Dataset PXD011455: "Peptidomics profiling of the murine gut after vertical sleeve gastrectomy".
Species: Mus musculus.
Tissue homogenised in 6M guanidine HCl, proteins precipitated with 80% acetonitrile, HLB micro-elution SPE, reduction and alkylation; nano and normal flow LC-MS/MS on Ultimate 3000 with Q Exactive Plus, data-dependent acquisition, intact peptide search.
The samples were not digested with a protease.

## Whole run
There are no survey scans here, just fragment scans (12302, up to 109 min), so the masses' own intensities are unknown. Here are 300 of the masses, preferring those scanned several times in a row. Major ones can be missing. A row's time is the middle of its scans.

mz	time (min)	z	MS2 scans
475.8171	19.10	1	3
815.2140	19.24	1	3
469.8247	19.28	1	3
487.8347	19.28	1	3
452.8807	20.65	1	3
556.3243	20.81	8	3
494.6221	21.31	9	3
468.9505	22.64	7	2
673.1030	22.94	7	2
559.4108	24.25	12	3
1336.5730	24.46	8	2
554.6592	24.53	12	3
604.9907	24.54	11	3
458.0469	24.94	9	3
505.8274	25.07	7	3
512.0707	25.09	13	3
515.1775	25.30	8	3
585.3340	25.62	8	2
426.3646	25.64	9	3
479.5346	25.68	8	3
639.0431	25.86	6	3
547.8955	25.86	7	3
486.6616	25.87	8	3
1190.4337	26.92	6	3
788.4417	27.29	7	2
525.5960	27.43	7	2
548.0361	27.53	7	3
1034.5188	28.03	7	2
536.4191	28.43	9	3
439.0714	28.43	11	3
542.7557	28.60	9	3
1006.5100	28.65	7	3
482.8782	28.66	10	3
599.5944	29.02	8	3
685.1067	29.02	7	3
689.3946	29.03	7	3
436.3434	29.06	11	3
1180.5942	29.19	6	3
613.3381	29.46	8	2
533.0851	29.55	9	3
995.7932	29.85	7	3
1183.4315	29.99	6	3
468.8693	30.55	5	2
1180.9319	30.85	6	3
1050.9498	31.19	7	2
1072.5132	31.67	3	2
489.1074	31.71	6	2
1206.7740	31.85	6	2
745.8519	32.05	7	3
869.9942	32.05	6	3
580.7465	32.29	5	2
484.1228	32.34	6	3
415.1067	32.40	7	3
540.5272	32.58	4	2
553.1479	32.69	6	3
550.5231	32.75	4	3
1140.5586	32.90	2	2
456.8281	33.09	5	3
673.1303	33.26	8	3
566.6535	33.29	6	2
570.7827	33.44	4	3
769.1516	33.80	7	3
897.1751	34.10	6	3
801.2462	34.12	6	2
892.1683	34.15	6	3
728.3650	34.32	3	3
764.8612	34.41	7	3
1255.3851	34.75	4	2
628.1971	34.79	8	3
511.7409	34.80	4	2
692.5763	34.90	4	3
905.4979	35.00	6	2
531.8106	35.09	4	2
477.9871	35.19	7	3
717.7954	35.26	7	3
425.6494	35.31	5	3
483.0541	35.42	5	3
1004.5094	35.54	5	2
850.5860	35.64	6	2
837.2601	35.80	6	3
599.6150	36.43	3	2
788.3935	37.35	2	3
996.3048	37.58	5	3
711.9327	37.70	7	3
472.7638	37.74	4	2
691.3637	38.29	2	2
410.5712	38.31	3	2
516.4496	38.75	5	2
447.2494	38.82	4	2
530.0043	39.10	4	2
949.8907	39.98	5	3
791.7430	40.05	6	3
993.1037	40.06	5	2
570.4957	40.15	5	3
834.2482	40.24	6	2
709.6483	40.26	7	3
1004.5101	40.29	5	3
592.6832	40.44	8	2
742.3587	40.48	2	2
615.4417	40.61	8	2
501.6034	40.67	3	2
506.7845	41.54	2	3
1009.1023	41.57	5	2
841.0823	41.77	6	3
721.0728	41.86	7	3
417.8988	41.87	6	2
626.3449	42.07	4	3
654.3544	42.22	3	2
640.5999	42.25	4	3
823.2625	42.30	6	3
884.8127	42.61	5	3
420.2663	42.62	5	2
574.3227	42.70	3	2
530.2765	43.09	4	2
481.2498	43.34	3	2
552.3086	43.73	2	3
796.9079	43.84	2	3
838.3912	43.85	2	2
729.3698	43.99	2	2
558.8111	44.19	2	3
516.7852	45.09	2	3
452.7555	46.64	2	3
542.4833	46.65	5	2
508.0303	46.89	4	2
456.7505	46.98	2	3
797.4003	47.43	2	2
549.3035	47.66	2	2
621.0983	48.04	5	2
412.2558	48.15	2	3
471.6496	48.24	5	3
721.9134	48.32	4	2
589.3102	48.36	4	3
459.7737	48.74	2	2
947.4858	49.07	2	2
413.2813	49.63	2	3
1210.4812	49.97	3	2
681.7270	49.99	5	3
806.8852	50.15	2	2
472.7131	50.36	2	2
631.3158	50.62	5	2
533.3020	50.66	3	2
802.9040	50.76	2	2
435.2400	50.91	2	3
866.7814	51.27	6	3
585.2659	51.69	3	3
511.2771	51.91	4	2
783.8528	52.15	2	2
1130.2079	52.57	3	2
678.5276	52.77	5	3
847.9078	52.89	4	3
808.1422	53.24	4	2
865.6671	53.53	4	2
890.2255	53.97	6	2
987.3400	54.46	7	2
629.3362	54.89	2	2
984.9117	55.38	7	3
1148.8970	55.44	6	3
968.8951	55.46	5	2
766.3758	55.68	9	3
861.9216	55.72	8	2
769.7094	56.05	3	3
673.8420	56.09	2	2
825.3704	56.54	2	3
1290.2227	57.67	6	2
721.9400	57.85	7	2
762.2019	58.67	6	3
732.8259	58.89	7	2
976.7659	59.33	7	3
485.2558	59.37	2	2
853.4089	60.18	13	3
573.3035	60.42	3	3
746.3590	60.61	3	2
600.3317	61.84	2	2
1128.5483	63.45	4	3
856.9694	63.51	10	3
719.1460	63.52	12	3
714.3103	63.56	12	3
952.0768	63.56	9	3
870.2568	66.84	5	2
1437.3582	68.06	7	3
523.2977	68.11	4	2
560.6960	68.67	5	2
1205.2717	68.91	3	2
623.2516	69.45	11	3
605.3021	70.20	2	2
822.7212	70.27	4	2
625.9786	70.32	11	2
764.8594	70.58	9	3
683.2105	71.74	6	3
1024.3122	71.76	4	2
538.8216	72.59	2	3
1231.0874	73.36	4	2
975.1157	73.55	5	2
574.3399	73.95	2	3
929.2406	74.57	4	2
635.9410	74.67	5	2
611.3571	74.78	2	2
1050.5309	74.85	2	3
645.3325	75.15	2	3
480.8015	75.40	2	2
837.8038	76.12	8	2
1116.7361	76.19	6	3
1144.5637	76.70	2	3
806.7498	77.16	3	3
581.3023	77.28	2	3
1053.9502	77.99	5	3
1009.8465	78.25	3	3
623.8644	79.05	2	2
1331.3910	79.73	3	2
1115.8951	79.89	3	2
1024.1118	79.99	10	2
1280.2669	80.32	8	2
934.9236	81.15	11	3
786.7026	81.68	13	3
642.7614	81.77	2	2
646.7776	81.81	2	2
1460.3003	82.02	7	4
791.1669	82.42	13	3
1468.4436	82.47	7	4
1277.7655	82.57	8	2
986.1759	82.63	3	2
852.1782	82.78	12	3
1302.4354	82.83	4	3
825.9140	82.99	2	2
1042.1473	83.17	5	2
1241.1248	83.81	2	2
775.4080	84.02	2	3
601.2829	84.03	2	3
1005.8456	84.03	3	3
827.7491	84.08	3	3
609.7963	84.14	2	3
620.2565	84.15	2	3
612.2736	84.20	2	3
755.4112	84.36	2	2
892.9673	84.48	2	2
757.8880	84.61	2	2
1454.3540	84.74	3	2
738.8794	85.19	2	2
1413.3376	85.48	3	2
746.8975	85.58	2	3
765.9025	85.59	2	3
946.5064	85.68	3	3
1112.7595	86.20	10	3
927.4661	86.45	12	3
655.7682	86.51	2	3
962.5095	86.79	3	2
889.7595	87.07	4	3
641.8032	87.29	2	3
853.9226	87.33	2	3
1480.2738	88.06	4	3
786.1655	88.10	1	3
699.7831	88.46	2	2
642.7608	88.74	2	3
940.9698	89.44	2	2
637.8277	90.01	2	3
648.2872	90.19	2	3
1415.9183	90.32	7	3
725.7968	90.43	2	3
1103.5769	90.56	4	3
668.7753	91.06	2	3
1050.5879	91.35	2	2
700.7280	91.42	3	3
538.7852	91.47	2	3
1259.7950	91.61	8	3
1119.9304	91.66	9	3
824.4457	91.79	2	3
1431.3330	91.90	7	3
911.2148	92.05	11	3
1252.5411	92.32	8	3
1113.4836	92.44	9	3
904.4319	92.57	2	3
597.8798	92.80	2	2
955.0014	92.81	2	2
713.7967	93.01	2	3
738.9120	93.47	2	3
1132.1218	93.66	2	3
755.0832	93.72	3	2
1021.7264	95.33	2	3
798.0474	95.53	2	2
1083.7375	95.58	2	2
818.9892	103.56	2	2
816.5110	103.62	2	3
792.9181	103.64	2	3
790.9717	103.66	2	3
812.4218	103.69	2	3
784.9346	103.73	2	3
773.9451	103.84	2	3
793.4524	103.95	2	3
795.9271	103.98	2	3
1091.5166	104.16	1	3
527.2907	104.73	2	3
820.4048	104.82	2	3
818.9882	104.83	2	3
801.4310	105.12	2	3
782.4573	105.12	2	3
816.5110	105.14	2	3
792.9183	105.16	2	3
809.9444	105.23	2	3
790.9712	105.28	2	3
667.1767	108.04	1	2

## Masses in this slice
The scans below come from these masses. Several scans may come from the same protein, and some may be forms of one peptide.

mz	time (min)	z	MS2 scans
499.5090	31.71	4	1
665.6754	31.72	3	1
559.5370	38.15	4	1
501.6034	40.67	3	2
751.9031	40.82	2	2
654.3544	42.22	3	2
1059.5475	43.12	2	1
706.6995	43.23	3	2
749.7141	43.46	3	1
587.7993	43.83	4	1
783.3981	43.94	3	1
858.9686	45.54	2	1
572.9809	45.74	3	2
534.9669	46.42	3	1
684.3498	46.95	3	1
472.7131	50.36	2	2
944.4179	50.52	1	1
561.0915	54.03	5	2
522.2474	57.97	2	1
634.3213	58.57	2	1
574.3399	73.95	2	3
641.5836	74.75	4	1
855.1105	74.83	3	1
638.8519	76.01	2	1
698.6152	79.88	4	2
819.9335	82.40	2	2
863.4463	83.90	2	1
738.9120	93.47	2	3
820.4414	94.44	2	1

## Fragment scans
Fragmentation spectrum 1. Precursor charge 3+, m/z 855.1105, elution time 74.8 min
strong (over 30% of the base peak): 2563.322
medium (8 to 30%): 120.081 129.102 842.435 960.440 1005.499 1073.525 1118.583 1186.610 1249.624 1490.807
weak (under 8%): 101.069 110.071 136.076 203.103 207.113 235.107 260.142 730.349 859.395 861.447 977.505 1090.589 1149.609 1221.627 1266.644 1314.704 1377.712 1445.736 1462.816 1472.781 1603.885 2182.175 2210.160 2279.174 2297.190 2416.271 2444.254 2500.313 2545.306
Ion assignments: 730.349 -> y6 | 859.395 -> y7 +E | 960.440 -> y8 +T | 1073.525 -> y9 +L | 1186.610 -> y10 +I | 1314.704 -> y11 +K | 1445.736 -> y12 +M | 861.447 -> y14^2 +YL | 842.435 -> b8 | 1005.499 -> b9 +Y | 1118.583 -> b10 +L | 1249.624 -> b11 +M | 1377.712 -> b12 +K | 1490.807 -> b13 +I | 1603.885 -> b14 +L | 2210.160 -> b19 | 2297.190 -> b20 +S | 2444.254 -> b21 +F | 1472.781 -> b13-H2O | 2279.174 -> b20-H2O | 977.505 -> a9 | 1090.589 -> a10 | 1221.627 -> a11 | 1462.816 -> a13 | 2182.175 -> a19 | 2416.271 -> a21 | 2563.322 -> precursor | 207.113 -> internal SF-CO | 235.107 -> internal SF | 260.142 -> internal MK | 120.081 -> imm. F | 136.076 -> imm. Y
Putative peptide: LAGRDLTDYLMKILTERGYSFT (99%)

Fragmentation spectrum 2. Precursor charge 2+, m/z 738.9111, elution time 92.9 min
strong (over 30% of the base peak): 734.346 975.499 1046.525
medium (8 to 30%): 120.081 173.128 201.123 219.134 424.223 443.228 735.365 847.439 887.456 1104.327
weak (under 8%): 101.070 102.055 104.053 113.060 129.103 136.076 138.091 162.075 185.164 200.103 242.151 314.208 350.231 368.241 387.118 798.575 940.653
Ion assignments: 219.134 -> y2 +SL | 847.439 -> b8 | 975.499 -> b9 +Q | 1046.525 -> b10 +A | 201.123 -> y2-H2O | 314.208 -> y3-H2O | 242.151 -> a3 | 200.103 -> internal QA | 101.070 -> imm. Q | 104.053 -> imm. M | 136.076 -> imm. Y
Putative peptide: TPAMYVAIQAVLSL (90%)

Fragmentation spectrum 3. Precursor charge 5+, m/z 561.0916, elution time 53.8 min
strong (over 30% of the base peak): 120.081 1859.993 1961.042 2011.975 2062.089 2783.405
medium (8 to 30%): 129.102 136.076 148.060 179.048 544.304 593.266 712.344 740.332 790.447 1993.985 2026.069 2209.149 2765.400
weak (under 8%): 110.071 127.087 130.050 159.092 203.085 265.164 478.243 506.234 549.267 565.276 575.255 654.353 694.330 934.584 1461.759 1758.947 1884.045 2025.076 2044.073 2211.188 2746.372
Ion assignments: 179.048 -> y1 +C(+57.02) | 549.267 -> y4 +EKL | 790.447 -> y6 +IK | 1758.947 -> y14 | 1859.993 -> y15 +T | 1961.042 -> y16 +T | 654.353 -> y16^3 | 2062.089 -> y17 +T | 2209.149 -> y18 +F | 506.234 -> b4 | 593.266 -> b5 +S | 740.332 -> b6 +F | 2011.975 -> b17 | 2044.073 -> y17-H2O | 575.255 -> b5-H2O | 478.243 -> a4 | 712.344 -> a6 | 120.081 -> imm. F | 136.076 -> imm. Y
Putative peptide: ERGYSFTTTAEREIVRDIKEKLC(+57.02) (90%)

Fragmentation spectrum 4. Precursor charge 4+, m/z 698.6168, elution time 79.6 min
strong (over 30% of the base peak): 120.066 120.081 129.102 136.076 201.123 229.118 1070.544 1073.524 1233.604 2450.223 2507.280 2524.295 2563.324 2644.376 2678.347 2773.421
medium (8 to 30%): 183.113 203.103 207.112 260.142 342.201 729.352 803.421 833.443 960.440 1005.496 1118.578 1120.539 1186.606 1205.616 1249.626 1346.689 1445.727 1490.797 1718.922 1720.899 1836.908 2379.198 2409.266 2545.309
Relative to scan 1, the neutral mass is about 228.13 Da heavier. The peaks in common include that scan's y8, y9, y10 and y12. Moved by the same mass: that scan's b8 to 1070.544 (b10 here), b9 to 1233.604 (b11 here), b10 to 1346.689 (b12 here), b13 to 1718.922 (b15 here).
Ion assignments: 120.066 -> y1 +T | 960.440 -> y8 | 1073.524 -> y9 +L | 1186.606 -> y10 +I | 1445.727 -> y12 +MK | 1836.908 -> y15 +DYL | 2379.198 -> y20 | 2450.223 -> y21 +A | 2563.324 -> y22 +L | 2678.347 -> y23 +D | 229.118 -> b2 +LD | 342.201 -> b3 +L | 1070.544 -> b10 | 1233.604 -> b11 +Y | 1346.689 -> b12 +L | 803.421 -> b14^2 +MK | 1718.922 -> b15 +I | 2545.309 -> y22-H2O | 2507.280 -> b22-H2O | 201.123 -> a2 | 1205.616 -> a11 | 260.142 -> internal MK | 120.081 -> imm. F | 136.076 -> imm. Y
Putative peptide: LDLAGRDLTDYLMKILTERGYSFT (99%)

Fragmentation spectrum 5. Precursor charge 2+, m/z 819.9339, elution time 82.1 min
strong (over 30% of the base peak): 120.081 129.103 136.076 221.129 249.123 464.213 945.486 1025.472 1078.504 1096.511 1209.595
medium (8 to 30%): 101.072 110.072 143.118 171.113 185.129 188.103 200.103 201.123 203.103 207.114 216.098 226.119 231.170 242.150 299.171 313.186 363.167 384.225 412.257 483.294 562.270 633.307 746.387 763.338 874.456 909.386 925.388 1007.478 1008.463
Ion assignments: 231.170 -> y2 +VL | 249.123 -> b2 +TF | 363.167 -> b3 +N | 464.213 -> b4 +T | 763.338 -> b7 +PAM | 1025.472 -> b9 +YV | 1096.511 -> b10 +A | 1209.595 -> b11 +I | 412.257 -> y4-H2O | 909.386 -> b8-NH3 | 1078.504 -> b10-H2O | 221.129 -> a2 | 143.118 -> internal VA-CO | 171.113 -> internal VA | 185.129 -> internal AI | 188.103 -> internal NT-CO | 200.103 -> internal QA | 216.098 -> internal NT | 242.150 -> internal IQ | 299.171 -> internal QAV | 313.186 -> internal AIQ | 384.225 -> internal AIQA | 562.270 -> internal PAMYV | 633.307 -> internal PAMYVA | 101.072 -> imm. Q | 120.081 -> imm. F | 136.076 -> imm. Y
Putative peptide: TFNTPAMYVAIQAVL (99%)

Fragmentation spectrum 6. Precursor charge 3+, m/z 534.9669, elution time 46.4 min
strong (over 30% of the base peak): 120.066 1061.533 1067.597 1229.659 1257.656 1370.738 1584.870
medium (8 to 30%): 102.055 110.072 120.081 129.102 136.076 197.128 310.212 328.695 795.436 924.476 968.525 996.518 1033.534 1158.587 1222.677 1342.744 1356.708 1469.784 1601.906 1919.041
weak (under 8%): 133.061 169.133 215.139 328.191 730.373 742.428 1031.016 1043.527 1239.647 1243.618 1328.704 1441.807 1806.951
Ion assignments: 120.066 -> y1 +T | 795.436 -> b7 | 924.476 -> b8 +E | 1061.533 -> b9 +H | 1158.587 -> b10 +P | 1257.656 -> b11 +V | 1370.738 -> b12 +L | 1342.744 -> y12-H2O | 1043.527 -> b9-H2O | 1239.647 -> b11-H2O | 102.055 -> a1 | 215.139 -> a2 | 1033.534 -> a9 | 1229.659 -> a11 | 169.133 -> internal PV-CO | 197.128 -> internal PV | 310.212 -> internal PVL | 110.072 -> imm. H
Putative peptide: ELRVAPEEHPVLLT (99%)

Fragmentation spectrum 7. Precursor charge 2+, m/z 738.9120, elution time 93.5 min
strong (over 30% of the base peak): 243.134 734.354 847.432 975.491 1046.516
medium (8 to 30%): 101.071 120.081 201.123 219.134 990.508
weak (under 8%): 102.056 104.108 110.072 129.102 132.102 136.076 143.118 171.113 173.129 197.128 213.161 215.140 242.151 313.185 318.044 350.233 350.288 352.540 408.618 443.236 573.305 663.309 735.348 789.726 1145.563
Same precursor as scan 2. Shared peaks include scan 2's b8, b9, b10 and y2.
Ion assignments: 132.102 -> y1 +L | 219.134 -> y2 +S | 663.309 -> b6 | 734.354 -> b7 +A | 847.432 -> b8 +I | 975.491 -> b9 +Q | 1046.516 -> b10 +A | 201.123 -> y2-H2O | 171.113 -> a2 | 242.151 -> a3 | 213.161 -> internal VL | 313.185 -> internal AIQ | 101.071 -> imm. Q | 136.076 -> imm. Y
Putative peptide: TPAMYVAIQAVLSL (99%)

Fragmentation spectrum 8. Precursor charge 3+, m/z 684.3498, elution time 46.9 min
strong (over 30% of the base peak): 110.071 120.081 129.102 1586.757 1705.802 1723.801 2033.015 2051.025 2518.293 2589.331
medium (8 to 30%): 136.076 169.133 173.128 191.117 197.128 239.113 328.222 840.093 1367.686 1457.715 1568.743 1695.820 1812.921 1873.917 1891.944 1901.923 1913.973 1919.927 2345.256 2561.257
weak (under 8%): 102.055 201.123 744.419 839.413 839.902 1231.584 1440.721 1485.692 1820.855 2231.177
Ion assignments: 328.222 -> y3 +PVL | 1812.921 -> y15 | 1913.973 -> y16 +T | 239.113 -> b2 +HT | 1457.715 -> b12 | 1586.757 -> b13 +E | 1723.801 -> b14 +H | 1820.855 -> b15 +P | 1919.927 -> b16 +V | 1568.743 -> b13-H2O | 1705.802 -> b14-H2O | 1901.923 -> b16-H2O | 1695.820 -> a14 | 1891.944 -> a16 | 2051.025 -> precursor | 169.133 -> internal PV-CO | 197.128 -> internal PV | 102.055 -> imm. E | 110.071 -> imm. H | 120.081 -> imm. F | 136.076 -> imm. Y
Putative peptide: HTFYNELRVAPEEHPVL (90%)

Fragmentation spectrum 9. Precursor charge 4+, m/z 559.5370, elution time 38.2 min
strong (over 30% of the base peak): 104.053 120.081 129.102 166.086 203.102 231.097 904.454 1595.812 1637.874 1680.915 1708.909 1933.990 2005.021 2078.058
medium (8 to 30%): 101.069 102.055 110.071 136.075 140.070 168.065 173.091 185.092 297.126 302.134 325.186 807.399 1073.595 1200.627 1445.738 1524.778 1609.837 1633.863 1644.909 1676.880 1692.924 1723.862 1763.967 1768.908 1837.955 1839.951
Ion assignments: 166.086 -> y1 +F | 297.126 -> y2 +M | 1723.862 -> y14 | 1933.990 -> y16 +PL | 2005.021 -> y17 +A | 231.097 -> b2 +TE | 302.134 -> b3 +A | 1633.863 -> b15-CH4SO | 904.454 -> b16-H2O^2 | 203.102 -> a2 | 325.186 -> internal PLN | 101.069 -> imm. Q | 102.055 -> imm. E | 104.053 -> imm. M | 120.081 -> imm. F
Putative peptide: TEAPLNPKANREKM(+15.99)TQIMF (85%); else none of these (15%)

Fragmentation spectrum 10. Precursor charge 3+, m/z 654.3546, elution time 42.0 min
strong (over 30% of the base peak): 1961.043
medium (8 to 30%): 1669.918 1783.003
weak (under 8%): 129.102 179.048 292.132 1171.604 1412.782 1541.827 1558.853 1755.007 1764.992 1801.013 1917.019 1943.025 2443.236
Ion assignments: 179.048 -> y1 +C(+57.02) | 292.132 -> y2 +L | 1171.604 -> b10 | 1412.782 -> b12 +IK | 1541.827 -> b13 +E | 1669.918 -> b14 +K | 1783.003 -> b15 +L | 1764.992 -> b15-H2O | 1755.007 -> a15 | 1961.043 -> precursor
Putative peptide: TTAEREIVRDIKEKLC(+57.02) (90%)

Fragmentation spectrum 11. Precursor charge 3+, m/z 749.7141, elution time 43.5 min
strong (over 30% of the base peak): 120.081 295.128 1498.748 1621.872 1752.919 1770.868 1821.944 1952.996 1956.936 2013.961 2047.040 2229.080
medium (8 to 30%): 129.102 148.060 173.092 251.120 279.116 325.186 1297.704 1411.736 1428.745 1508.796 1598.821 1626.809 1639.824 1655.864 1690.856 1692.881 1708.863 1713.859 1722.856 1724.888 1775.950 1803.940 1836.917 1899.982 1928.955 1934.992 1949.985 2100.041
Ion assignments: 148.060 -> y1 +E | 295.128 -> y2 +F | 1722.856 -> y14 | 1836.917 -> y15 +N | 1949.985 -> y16 +L | 2047.040 -> y17 +P | 1708.863 -> b15 | 1821.944 -> b16 +I | 1952.996 -> b17 +M | 1690.856 -> b15-H2O | 1803.940 -> b16-H2O | 1934.992 -> b17-H2O | 173.092 -> a2 | 251.120 -> internal MF-CO | 279.116 -> internal MF | 325.186 -> internal PLN | 120.081 -> imm. F
Putative peptide: EAPLNPKANREKMTQIMFE (90%)

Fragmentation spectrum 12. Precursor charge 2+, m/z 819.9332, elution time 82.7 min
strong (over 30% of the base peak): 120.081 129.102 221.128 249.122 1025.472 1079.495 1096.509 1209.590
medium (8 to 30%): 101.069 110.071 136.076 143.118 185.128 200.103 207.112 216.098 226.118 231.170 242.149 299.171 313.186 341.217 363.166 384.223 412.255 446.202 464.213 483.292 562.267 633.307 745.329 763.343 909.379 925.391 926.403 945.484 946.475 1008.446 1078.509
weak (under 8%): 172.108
Same precursor as scan 5. The peaks in common include scan 5's b2, b3, b4, b7, b9, b10, b11 and y2.
Ion assignments: 231.170 -> y2 +VL | 249.122 -> b2 +TF | 363.166 -> b3 +N | 464.213 -> b4 +T | 763.343 -> b7 +PAM | 926.403 -> b8 +Y | 1025.472 -> b9 +V | 1096.509 -> b10 +A | 1209.590 -> b11 +I | 412.255 -> y4-H2O | 446.202 -> b4-H2O | 745.329 -> b7-H2O | 909.379 -> b8-NH3 | 1008.446 -> b9-NH3 | 1078.509 -> b10-H2O | 221.128 -> a2 | 172.108 -> internal QA-CO | 185.128 -> internal AI | 200.103 -> internal QA | 216.098 -> internal NT | 242.149 -> internal IQ | 299.171 -> internal QAV | 313.186 -> internal AIQ | 384.223 -> internal AIQA | 562.267 -> internal PAMYV | 633.307 -> internal PAMYVA | 101.069 -> imm. Q | 120.081 -> imm. F | 136.076 -> imm. Y
Putative peptide: TFNTPAMYVAIQAVL (99%)

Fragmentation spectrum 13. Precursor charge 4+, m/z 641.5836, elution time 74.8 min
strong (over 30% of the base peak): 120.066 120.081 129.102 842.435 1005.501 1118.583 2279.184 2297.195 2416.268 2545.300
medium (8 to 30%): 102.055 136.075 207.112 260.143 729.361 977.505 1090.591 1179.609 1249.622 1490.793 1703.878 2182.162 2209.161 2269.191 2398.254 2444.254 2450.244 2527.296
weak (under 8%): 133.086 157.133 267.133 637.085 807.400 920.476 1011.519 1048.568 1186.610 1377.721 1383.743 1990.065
Same neutral mass as scan 1, at another charge and at about the same time. Recurring here: that scan's b9, b10, b11, b12, b13, b20, b21 and y10.
Ion assignments: 120.066 -> y1 +T | 267.133 -> y2 +F | 1186.610 -> y10 | 2450.244 -> y21 | 842.435 -> b8 | 1005.501 -> b9 +Y | 1118.583 -> b10 +L | 1249.622 -> b11 +M | 1377.721 -> b12 +K | 1490.793 -> b13 +I | 1990.065 -> b17 | 2297.195 -> b20 +GYS | 2444.254 -> b21 +F | 102.055 -> y1-H2O | 1703.878 -> y14-H2O | 2279.184 -> b20-H2O | 157.133 -> a2 | 977.505 -> a9 | 1090.591 -> a10 | 2269.191 -> a20 | 2416.268 -> a21 | 637.085 -> precursor-H2O^4 | 260.143 -> internal MK | 120.081 -> imm. F | 136.075 -> imm. Y
Putative peptide: LAGRDLTDYLMKILTERGYSFT (90%)

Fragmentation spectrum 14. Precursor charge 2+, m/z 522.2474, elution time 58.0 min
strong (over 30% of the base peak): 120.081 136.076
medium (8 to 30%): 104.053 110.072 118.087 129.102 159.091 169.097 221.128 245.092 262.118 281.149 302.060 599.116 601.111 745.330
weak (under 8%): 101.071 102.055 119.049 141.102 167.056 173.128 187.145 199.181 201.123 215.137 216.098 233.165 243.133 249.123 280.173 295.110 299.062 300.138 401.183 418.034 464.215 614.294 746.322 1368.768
Ion assignments: 118.087 -> y1 +V | 281.149 -> y2 +Y | 249.123 -> b2 +TF | 464.215 -> b4 +NT | 614.294 -> b6-H2O | 745.330 -> b7-H2O | 746.322 -> b7-NH3 | 221.128 -> a2 | 141.102 -> internal PA-CO | 169.097 -> internal PA | 216.098 -> internal NT | 262.118 -> internal FN | 295.110 -> internal MY | 300.138 -> internal PAM | 401.183 -> internal TPAM | 104.053 -> imm. M | 120.081 -> imm. F | 136.076 -> imm. Y
Putative peptide: TFNTPAMYV (98%)

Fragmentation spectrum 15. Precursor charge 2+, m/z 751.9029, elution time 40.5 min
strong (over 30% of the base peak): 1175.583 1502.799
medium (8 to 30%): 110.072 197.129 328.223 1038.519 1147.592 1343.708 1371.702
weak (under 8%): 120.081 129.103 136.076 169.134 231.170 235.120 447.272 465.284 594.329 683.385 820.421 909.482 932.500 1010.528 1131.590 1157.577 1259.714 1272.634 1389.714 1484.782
Compared with scan 8, the neutral mass is about 548.24 Da lighter. Shared peaks include scan 8's y3. Shifted by that mass: that scan's b12 to 909.482 (b8 here), b13 to 1038.519 (b9 here), b14 to 1175.583 (b10 here), b15 to 1272.634 (b11 here), b16 to 1371.702 (b12 here).
Ion assignments: 231.170 -> y2 +VL | 328.223 -> y3 +P | 465.284 -> y4 +H | 594.329 -> y5 +E | 820.421 -> y7 +PE | 1259.714 -> y11 | 683.385 -> b6 | 909.482 -> b8 +PE | 1038.519 -> b9 +E | 1175.583 -> b10 +H | 1272.634 -> b11 +P | 1371.702 -> b12 +V | 447.272 -> y4-H2O | 1157.577 -> b10-H2O | 1010.528 -> a9 | 1147.592 -> a10 | 1343.708 -> a12 | 1502.799 -> precursor | 169.134 -> internal PV-CO | 197.129 -> internal PV | 235.120 -> internal HP | 110.072 -> imm. H
Putative peptide: NELRVAPEEHPVL (99%)

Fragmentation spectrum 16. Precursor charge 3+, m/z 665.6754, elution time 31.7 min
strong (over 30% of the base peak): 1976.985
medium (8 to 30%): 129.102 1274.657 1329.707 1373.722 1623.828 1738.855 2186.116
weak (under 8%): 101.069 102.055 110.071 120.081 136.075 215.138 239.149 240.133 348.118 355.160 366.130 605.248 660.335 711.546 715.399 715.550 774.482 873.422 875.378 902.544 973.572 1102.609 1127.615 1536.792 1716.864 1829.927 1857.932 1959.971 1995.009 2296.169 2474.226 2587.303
Ion assignments: 774.482 -> y7 | 902.544 -> y8 +Q | 973.572 -> y9 +A | 1102.609 -> y10 +E | 1274.657 -> y12 +GD | 1373.722 -> y13 +V | 1536.792 -> y14 +Y | 1623.828 -> y15 +S | 1738.855 -> y16 +D | 102.055 -> y1-H2O | 215.138 -> y2-H2O | 239.149 -> b2-H2O | 240.133 -> b2-NH3 | 120.081 -> b2-H2O^2 | 355.160 -> b3-NH3 | 605.248 -> b5-NH3 | 875.378 -> b8-H2O | 873.422 -> b16-NH3^2 | 1857.932 -> b17-H2O | 101.069 -> a1 | 1995.009 -> precursor | 348.118 -> internal DSY-H2O | 366.130 -> internal DSY | 136.075 -> imm. Y
Putative peptide: QKDSYVGDEAQSKRGILT (99%)

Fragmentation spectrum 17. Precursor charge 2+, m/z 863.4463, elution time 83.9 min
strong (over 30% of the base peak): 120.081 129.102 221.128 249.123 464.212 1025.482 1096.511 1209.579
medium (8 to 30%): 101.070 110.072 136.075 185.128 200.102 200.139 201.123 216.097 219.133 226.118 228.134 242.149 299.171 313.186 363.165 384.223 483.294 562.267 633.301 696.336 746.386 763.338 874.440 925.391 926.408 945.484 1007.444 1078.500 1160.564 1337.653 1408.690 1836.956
Against scan 5, this peptide measures about 87.02 Da heavier. Recurring here: that scan's b2, b3, b4, b7, b9 and b10.
Ion assignments: 219.133 -> y2 +LS | 249.123 -> b2 +TF | 363.165 -> b3 +N | 464.212 -> b4 +T | 763.338 -> b7 +PAM | 926.408 -> b8 +Y | 1025.482 -> b9 +V | 1096.511 -> b10 +A | 1337.653 -> b12 +IQ | 1408.690 -> b13 +A | 201.123 -> y2-H2O | 1078.500 -> b10-H2O | 221.128 -> a2 | 185.128 -> internal AI | 200.102 -> internal QA | 216.097 -> internal NT | 242.149 -> internal IQ | 299.171 -> internal QAV | 313.186 -> internal AIQ | 384.223 -> internal AIQA | 562.267 -> internal PAMYV | 633.301 -> internal PAMYVA | 101.070 -> imm. Q | 120.081 -> imm. F | 136.075 -> imm. Y
Putative peptide: TFNTPAMYVAIQAVLS (99%)

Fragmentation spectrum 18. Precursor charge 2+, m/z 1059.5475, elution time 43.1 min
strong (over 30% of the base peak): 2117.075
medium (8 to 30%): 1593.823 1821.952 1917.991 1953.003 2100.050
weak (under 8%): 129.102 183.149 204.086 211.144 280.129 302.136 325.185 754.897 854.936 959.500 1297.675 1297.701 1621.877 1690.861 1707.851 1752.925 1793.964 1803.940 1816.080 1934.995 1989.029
Relative to scan 11, this peptide measures about 129.04 Da lighter. Shared peaks include that scan's b16 and b17. Shifted by that mass: scan 11's y14 to 1593.823 (y13 here), y15 to 1707.851 (y14 here), y17 to 1917.991 (y16 here).
Ion assignments: 1593.823 -> y13 | 1707.851 -> y14 +N | 1917.991 -> y16 +PL | 959.500 -> y16^2 | 1989.029 -> y17 +A | 854.936 -> b15^2 | 1821.952 -> b16 +I | 1953.003 -> b17 +M | 280.129 -> b3-H2O | 1690.861 -> b15-H2O | 1803.940 -> b16-H2O | 1934.995 -> b17-H2O | 1793.964 -> a16 | 325.185 -> internal PLN
Putative peptide: EAPLNPKANREKMTQIMF (90%)

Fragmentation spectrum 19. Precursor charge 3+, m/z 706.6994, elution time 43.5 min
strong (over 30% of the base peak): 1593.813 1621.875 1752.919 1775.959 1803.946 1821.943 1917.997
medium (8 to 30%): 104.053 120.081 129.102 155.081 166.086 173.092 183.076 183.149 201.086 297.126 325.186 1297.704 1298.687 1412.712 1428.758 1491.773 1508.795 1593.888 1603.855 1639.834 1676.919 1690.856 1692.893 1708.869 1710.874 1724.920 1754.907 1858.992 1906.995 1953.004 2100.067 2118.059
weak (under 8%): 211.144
The same neutral mass as scan 18, in a different charge state and at about the same time. Recurring here: that scan's b16, b17, y13 and y16.
Ion assignments: 166.086 -> y1 +F | 297.126 -> y2 +M | 1593.813 -> y13 | 1917.997 -> y16 +PLN | 201.086 -> b2 +EA | 1708.869 -> b15 | 1821.943 -> b16 +I | 1953.004 -> b17 +M | 183.076 -> b2-H2O | 1690.856 -> b15-H2O | 1803.946 -> b16-H2O | 173.092 -> a2 | 183.149 -> internal PL-CO | 211.144 -> internal PL | 325.186 -> internal PLN | 104.053 -> imm. M | 120.081 -> imm. F
Putative peptide: EAPLNPKANREKMTQIMF (90%)

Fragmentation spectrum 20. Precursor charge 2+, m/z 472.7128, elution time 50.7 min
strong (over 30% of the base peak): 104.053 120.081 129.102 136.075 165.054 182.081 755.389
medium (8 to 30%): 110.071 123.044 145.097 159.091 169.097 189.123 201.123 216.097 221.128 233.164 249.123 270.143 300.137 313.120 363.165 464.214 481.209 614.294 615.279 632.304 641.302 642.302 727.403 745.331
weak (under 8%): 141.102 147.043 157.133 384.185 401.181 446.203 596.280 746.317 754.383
Relative to scan 14, this peptide measures about 99.07 Da lighter. The peaks in common include that scan's b2 and b4. Shifted by that mass: that scan's y2 to 182.081 (y1 here).
Ion assignments: 182.081 -> y1 +Y | 313.120 -> y2 +M | 481.209 -> y4 +PA | 249.123 -> b2 +TF | 363.165 -> b3 +N | 464.214 -> b4 +T | 632.304 -> b6 +PA | 446.203 -> b4-H2O | 614.294 -> b6-H2O | 615.279 -> b6-NH3 | 745.331 -> b7-H2O | 746.317 -> b7-NH3 | 221.128 -> a2 | 141.102 -> internal PA-CO | 169.097 -> internal PA | 216.097 -> internal NT | 270.143 -> internal TPA | 300.137 -> internal PAM | 384.185 -> internal NTPA | 104.053 -> imm. M | 120.081 -> imm. F | 136.075 -> imm. Y
Putative peptide: TFNTPAMY (98%)

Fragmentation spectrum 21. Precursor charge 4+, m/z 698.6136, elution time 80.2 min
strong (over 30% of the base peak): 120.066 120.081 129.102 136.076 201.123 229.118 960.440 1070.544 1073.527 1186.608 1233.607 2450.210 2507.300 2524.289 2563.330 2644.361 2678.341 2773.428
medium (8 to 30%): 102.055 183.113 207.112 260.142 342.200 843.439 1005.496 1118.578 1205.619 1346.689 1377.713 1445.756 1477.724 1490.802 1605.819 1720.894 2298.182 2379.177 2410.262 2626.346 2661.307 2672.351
The same precursor as scan 4. The peaks in common include that scan's y8, y9, y10, y12, y20, y21, y22 and y23.
Ion assignments: 120.066 -> y1 +T | 960.440 -> y8 | 1073.527 -> y9 +L | 1186.608 -> y10 +I | 1445.756 -> y12 +MK | 2379.177 -> y20 | 2450.210 -> y21 +A | 2563.330 -> y22 +L | 2678.341 -> y23 +D | 229.118 -> b2 +LD | 342.200 -> b3 +L | 1070.544 -> b10 | 1233.607 -> b11 +Y | 1346.689 -> b12 +L | 1477.724 -> b13 +M | 1605.819 -> b14 +K | 2672.351 -> b23 | 102.055 -> y1-H2O | 2661.307 -> y23-NH3 | 2507.300 -> b22-H2O | 201.123 -> a2 | 1205.619 -> a11 | 2644.361 -> a23 | 260.142 -> internal MK | 120.081 -> imm. F | 136.076 -> imm. Y
Putative peptide: LDLAGRDLTDYLMKILTERGYSFT (99%)

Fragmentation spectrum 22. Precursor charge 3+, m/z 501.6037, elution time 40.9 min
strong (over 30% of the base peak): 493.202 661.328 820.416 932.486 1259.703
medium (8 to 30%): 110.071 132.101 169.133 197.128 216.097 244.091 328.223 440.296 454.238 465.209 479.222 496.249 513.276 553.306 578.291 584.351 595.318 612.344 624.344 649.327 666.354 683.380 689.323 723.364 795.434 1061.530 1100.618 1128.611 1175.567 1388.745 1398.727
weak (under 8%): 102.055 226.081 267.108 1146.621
The same neutral mass as scan 15, in a different charge state and at about the same time. Shared peaks include that scan's b6, b10, y3, y7 and y11.
Ion assignments: 132.101 -> y1 +L | 328.223 -> y3 +PV | 723.364 -> y6 +EEH | 820.416 -> y7 +P | 1146.621 -> y10 +RVA | 1259.703 -> y11 +L | 1388.745 -> y12 +E | 244.091 -> b2 +NE | 513.276 -> b4 +LR | 612.344 -> b5 +V | 683.380 -> b6 +A | 1175.567 -> b10 | 1128.611 -> y10-H2O | 226.081 -> b2-H2O | 496.249 -> b4-NH3 | 595.318 -> b5-NH3 | 666.354 -> b6-NH3 | 216.097 -> a2 | 584.351 -> a5 | 169.133 -> internal PV-CO | 197.128 -> internal PV | 267.108 -> internal EH | 440.296 -> internal LRVA | 493.202 -> internal PEEH | 689.323 -> internal PEEHPV | 102.055 -> imm. E | 110.071 -> imm. H
Putative peptide: NELRVAPEEHPVL (95%)

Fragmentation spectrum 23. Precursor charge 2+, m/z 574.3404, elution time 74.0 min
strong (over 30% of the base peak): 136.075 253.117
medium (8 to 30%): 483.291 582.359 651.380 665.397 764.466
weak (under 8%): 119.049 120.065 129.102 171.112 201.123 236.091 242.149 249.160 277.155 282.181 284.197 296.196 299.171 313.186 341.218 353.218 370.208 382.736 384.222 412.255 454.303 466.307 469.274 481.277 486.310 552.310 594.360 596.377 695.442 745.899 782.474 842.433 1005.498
Ion assignments: 253.117 -> y2 +YA | 171.112 -> b2 +VA | 284.197 -> b3 +I | 412.255 -> b4 +Q | 483.291 -> b5 +A | 582.359 -> b6 +V | 695.442 -> b7 +L | 782.474 -> b8 +S | 764.466 -> b8-H2O | 201.123 -> internal LS | 242.149 -> internal IQ | 249.160 -> internal LY-CO | 277.155 -> internal LY | 299.171 -> internal QAV | 313.186 -> internal AIQ | 384.222 -> internal AIQA | 136.075 -> imm. Y
Putative peptide: VAIQAVLSLYA (99%)

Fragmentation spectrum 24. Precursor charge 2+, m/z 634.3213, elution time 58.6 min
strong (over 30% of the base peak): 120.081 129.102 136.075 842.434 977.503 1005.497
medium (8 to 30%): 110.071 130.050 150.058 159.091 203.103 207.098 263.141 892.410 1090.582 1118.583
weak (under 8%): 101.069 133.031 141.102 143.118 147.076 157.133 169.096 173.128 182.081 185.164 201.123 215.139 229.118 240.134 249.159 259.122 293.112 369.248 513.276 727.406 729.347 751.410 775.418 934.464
Relative to scan 13, the neutral mass is about 1295.68 Da lighter. Recurring here: that scan's b8, b9 and b10.
Ion assignments: 150.058 -> y1 +M | 263.141 -> y2 +L | 513.276 -> b5 | 727.406 -> b7 +LT | 842.434 -> b8 +D | 1005.497 -> b9 +Y | 1118.583 -> b10 +L | 157.133 -> a2 | 977.503 -> a9 | 1090.582 -> a10 | 201.123 -> internal DL-CO | 215.139 -> internal LT | 229.118 -> internal DL | 136.075 -> imm. Y
Putative peptide: LAGRDLTDYLM (99%)

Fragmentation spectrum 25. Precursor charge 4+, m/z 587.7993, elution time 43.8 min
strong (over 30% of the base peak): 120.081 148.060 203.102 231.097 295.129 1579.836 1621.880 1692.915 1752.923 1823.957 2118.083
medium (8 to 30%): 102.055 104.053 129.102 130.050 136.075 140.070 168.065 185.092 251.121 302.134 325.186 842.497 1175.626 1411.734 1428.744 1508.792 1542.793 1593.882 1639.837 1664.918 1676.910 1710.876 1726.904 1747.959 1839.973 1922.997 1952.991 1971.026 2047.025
Compared with scan 11, this peptide measures about 101.05 Da heavier. The peaks in common include scan 11's y1, y2 and y17. Moved by the same mass: scan 11's b16 to 1922.997 (b17 here).
Ion assignments: 148.060 -> y1 +E | 295.129 -> y2 +F | 2047.025 -> y17 | 2118.083 -> y18 +A | 231.097 -> b2 +TE | 302.134 -> b3 +A | 1922.997 -> b17 | 130.050 -> y1-H2O | 203.102 -> a2 | 325.186 -> internal PLN | 102.055 -> imm. E | 104.053 -> imm. M | 120.081 -> imm. F
Putative peptide: TEAPLNPKANREKMTQIMFE (90%)

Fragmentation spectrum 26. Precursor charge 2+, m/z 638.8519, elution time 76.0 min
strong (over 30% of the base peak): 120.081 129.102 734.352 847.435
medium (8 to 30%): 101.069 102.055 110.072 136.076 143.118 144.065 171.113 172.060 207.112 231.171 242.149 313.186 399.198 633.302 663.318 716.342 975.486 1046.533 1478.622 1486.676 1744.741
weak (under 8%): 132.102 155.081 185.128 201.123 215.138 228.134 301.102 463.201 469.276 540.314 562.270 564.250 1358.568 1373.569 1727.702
Against scan 2, the neutral mass is about 200.12 Da lighter. Recurring here: that scan's b8, b9 and b10.
Ion assignments: 132.102 -> y1 +L | 231.171 -> y2 +V | 564.250 -> b5 | 663.318 -> b6 +V | 734.352 -> b7 +A | 847.435 -> b8 +I | 975.486 -> b9 +Q | 1046.533 -> b10 +A | 716.342 -> b7-H2O | 171.113 -> a2 | 242.149 -> a3 | 185.128 -> internal AI | 313.186 -> internal AIQ | 463.201 -> internal PAMY | 562.270 -> internal PAMYV | 633.302 -> internal PAMYVA | 136.076 -> imm. Y
Putative peptide: TPAMYVAIQAVL (99%)

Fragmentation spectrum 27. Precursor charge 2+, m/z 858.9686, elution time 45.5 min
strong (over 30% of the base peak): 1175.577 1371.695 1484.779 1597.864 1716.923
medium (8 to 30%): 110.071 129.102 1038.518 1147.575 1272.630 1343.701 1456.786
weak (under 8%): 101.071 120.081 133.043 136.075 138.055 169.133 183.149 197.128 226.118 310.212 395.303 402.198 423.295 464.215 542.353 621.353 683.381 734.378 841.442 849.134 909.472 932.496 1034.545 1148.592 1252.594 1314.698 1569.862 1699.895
Relative to scan 6, the neutral mass is about 114.04 Da heavier. Shifted by that mass: scan 6's b7 to 909.472 (b8 here), b8 to 1038.518 (b9 here), b9 to 1175.577 (b10 here), b10 to 1272.630 (b11 here), b11 to 1371.695 (b12 here).
Ion assignments: 542.353 -> y5 | 1034.545 -> y9 | 683.381 -> b6 | 909.472 -> b8 +PE | 1038.518 -> b9 +E | 1175.577 -> b10 +H | 1272.630 -> b11 +P | 1371.695 -> b12 +V | 1484.779 -> b13 +L | 1597.864 -> b14 +L | 734.378 -> b13-NH3^2 | 1147.575 -> a10 | 1343.701 -> a12 | 1456.786 -> a13 | 1569.862 -> a14 | 1716.923 -> precursor | 169.133 -> internal PV-CO | 197.128 -> internal PV | 310.212 -> internal PVL | 423.295 -> internal PVLL | 110.071 -> imm. H
Putative peptide: NELRVAPEEHPVLLT (99%)

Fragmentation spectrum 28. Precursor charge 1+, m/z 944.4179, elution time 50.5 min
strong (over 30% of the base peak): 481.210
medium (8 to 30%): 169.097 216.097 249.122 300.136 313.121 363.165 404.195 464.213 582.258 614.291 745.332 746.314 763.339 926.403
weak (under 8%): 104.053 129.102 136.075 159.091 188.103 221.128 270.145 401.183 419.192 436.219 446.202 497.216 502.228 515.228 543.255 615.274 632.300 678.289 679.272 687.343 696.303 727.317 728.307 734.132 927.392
Same neutral mass as scan 20, in a different charge state and at about the same time. Shared peaks include that scan's b2, b3, b4, b6, y2 and y4.
Ion assignments: 313.121 -> y2 +MY | 481.210 -> y4 +PA | 582.258 -> y5 +T | 696.303 -> y6 +N | 249.122 -> b2 +TF | 363.165 -> b3 +N | 464.213 -> b4 +T | 632.300 -> b6 +PA | 763.339 -> b7 +M | 678.289 -> y6-H2O | 679.272 -> y6-NH3 | 446.202 -> b4-H2O | 543.255 -> b5-H2O | 614.291 -> b6-H2O | 615.274 -> b6-NH3 | 745.332 -> b7-H2O | 746.314 -> b7-NH3 | 221.128 -> a2 | 436.219 -> a4 | 926.403 -> precursor-H2O | 927.392 -> precursor-NH3 | 169.097 -> internal PA | 188.103 -> internal NT-CO | 216.097 -> internal NT | 270.145 -> internal TPA | 300.136 -> internal PAM | 401.183 -> internal TPAM | 104.053 -> imm. M | 136.075 -> imm. Y
Putative peptide: TFNTPAMY (99%)

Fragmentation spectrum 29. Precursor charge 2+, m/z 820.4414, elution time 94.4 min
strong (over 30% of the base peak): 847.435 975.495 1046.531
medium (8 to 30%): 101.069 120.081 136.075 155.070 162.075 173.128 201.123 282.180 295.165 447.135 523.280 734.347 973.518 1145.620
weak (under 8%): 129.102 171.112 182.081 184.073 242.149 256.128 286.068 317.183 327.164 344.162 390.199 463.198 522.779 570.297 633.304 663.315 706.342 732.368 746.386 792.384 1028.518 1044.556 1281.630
Against scan 7, this peptide measures about 163.06 Da heavier. Shared peaks include scan 7's b6, b7, b8, b9 and b10. Shifted by that mass: scan 7's y1 to 295.165 (y2 here).
Ion assignments: 182.081 -> y1 +Y | 295.165 -> y2 +L | 663.315 -> b6 | 734.347 -> b7 +A | 847.435 -> b8 +I | 975.495 -> b9 +Q | 1046.531 -> b10 +A | 1028.518 -> b10-H2O | 171.112 -> a2 | 242.149 -> a3 | 173.128 -> internal LS-CO | 201.123 -> internal LS | 463.198 -> internal PAMY | 633.304 -> internal PAMYVA | 101.069 -> imm. Q | 136.075 -> imm. Y
Putative peptide: TPAMYVAIQAVLSLY (99%)

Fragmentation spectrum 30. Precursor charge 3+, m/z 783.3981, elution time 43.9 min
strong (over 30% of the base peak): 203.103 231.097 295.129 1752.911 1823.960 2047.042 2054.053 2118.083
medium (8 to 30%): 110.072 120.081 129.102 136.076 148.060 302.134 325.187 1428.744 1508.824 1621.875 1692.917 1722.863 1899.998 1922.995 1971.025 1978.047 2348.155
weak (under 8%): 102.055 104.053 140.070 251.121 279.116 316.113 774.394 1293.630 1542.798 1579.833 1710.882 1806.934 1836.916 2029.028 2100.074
Same neutral mass as scan 25, at another charge and at about the same time. Recurring here: that scan's b2, b3, b17, y1, y2, y17 and y18.
Ion assignments: 148.060 -> y1 +E | 295.129 -> y2 +F | 1722.863 -> y14 | 1836.916 -> y15 +N | 2047.042 -> y17 +PL | 2118.083 -> y18 +A | 231.097 -> b2 +TE | 302.134 -> b3 +A | 1922.995 -> b17 | 2054.053 -> b18 +M | 2029.028 -> y17-H2O | 2100.074 -> y18-H2O | 203.103 -> a2 | 251.121 -> internal MF-CO | 279.116 -> internal MF | 325.187 -> internal PLN | 102.055 -> imm. E | 104.053 -> imm. M | 120.081 -> imm. F
Putative peptide: TEAPLNPKANREKMTQIMFE (90%)

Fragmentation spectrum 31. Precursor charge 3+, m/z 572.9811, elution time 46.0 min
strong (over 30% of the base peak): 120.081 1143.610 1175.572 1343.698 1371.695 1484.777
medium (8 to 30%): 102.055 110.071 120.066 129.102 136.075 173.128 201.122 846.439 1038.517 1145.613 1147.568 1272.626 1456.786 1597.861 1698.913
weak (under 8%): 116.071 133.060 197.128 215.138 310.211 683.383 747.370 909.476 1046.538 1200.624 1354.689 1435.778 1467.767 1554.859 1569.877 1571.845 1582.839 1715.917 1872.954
The same neutral mass as scan 27, in a different charge state and at about the same time. Recurring here: scan 27's b6, b8, b9, b10, b11, b12, b13 and b14.
Ion assignments: 120.066 -> y1 +T | 683.383 -> b6 | 909.476 -> b8 +PE | 1038.517 -> b9 +E | 1175.572 -> b10 +H | 1272.626 -> b11 +P | 1371.695 -> b12 +V | 1484.777 -> b13 +L | 1597.861 -> b14 +L | 102.055 -> y1-H2O | 215.138 -> y2-H2O | 1343.698 -> a12 | 1456.786 -> a13 | 197.128 -> internal PV | 310.211 -> internal PVL | 110.071 -> imm. H
Putative peptide: NELRVAPEEHPVLLT (99%)

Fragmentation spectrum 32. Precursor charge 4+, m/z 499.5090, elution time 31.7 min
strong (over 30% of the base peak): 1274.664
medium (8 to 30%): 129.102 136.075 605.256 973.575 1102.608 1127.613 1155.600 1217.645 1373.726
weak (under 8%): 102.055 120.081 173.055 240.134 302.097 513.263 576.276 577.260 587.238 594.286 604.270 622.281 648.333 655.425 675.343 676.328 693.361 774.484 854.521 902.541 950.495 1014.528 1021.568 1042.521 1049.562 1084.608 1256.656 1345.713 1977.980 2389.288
The same neutral mass as scan 16, in a different charge state and at about the same time. The peaks in common include scan 16's y7, y8, y9, y10, y12 and y13.
Ion assignments: 774.484 -> y7 | 902.541 -> y8 +Q | 973.575 -> y9 +A | 1102.608 -> y10 +E | 1217.645 -> y11 +D | 1274.664 -> y12 +G | 1373.726 -> y13 +V | 622.281 -> b5 | 102.055 -> y1-H2O | 1084.608 -> y10-H2O | 1256.656 -> y12-H2O | 240.134 -> b2-NH3 | 120.081 -> b2-H2O^2 | 604.270 -> b5-H2O | 605.256 -> b5-NH3 | 594.286 -> a5 | 173.055 -> internal GD | 302.097 -> internal GDE | 136.075 -> imm. Y
Putative peptide: QKDSYVGDEAQSKRGILT (90%)

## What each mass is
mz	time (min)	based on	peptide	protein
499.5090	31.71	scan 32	QKDSYVGDEAQSKRGILT	Actb (or a close relative)
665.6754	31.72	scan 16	QKDSYVGDEAQSKRGILT	Actb (or a close relative)
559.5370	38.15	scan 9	TEAPLNPKANREKM(+15.99)TQIMF	Actb (or a close relative)
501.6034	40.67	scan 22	NELRVAPEEHPVL	Actb (or a close relative)
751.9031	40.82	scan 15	NELRVAPEEHPVL	Actb (or a close relative)
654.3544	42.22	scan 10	TTAEREIVRDIKEKLC(+57.02)	Actb (or a close relative)
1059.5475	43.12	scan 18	EAPLNPKANREKMTQIMF	Actb (or a close relative)
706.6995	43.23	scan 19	EAPLNPKANREKMTQIMF	Actb (or a close relative)
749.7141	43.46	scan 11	EAPLNPKANREKMTQIMFE	Actb (or a close relative)
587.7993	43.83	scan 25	TEAPLNPKANREKMTQIMFE	Actb (or a close relative)
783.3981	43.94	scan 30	TEAPLNPKANREKMTQIMFE	Actb (or a close relative)
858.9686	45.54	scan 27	NELRVAPEEHPVLLT	Actb (or a close relative)
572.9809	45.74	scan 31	NELRVAPEEHPVLLT	Actb (or a close relative)
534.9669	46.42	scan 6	ELRVAPEEHPVLLT	Actb (or a close relative)
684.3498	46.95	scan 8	HTFYNELRVAPEEHPVL	Actb (or a close relative)
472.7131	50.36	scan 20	TFNTPAMY	Actb (or a close relative)
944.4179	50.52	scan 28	TFNTPAMY	Actb (or a close relative)
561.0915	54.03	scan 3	ERGYSFTTTAEREIVRDIKEKLC(+57.02)	Actb (or a close relative)
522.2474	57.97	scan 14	TFNTPAMYV	Actb (or a close relative)
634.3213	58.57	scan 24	LAGRDLTDYLM	Actb (or a close relative)
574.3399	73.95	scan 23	VAIQAVLSLYA	Actb (or a close relative)
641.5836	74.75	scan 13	LAGRDLTDYLMKILTERGYSFT	Actb (or a close relative)
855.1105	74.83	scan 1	LAGRDLTDYLMKILTERGYSFT	Actb (or a close relative)
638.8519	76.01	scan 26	TPAMYVAIQAVL	Actb (or a close relative)
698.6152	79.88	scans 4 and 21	LDLAGRDLTDYLMKILTERGYSFT	Actb (or a close relative)
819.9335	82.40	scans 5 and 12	TFNTPAMYVAIQAVL	Actb (or a close relative)
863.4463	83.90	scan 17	TFNTPAMYVAIQAVLS	Actb (or a close relative)
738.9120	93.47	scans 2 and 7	TPAMYVAIQAVLSL	Actb (or a close relative)
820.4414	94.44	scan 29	TPAMYVAIQAVLSLY	Actb (or a close relative)

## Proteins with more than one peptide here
- Scans 1, 2, 3, 4, 5, 6, 7, 8, 9, 10, 11, 12, 13, 14, 15, 16, 17, 18, 19, 20, 21, 22, 23, 24, 25, 26, 27, 28, 29, 30, 31 and 32: 22 peptides of Actin, cytoplasmic 1 (Actb, P60710). These scans cover residues 49-66, 88-144 and 178-217 of its 375 residues. Each could also come from a close relative.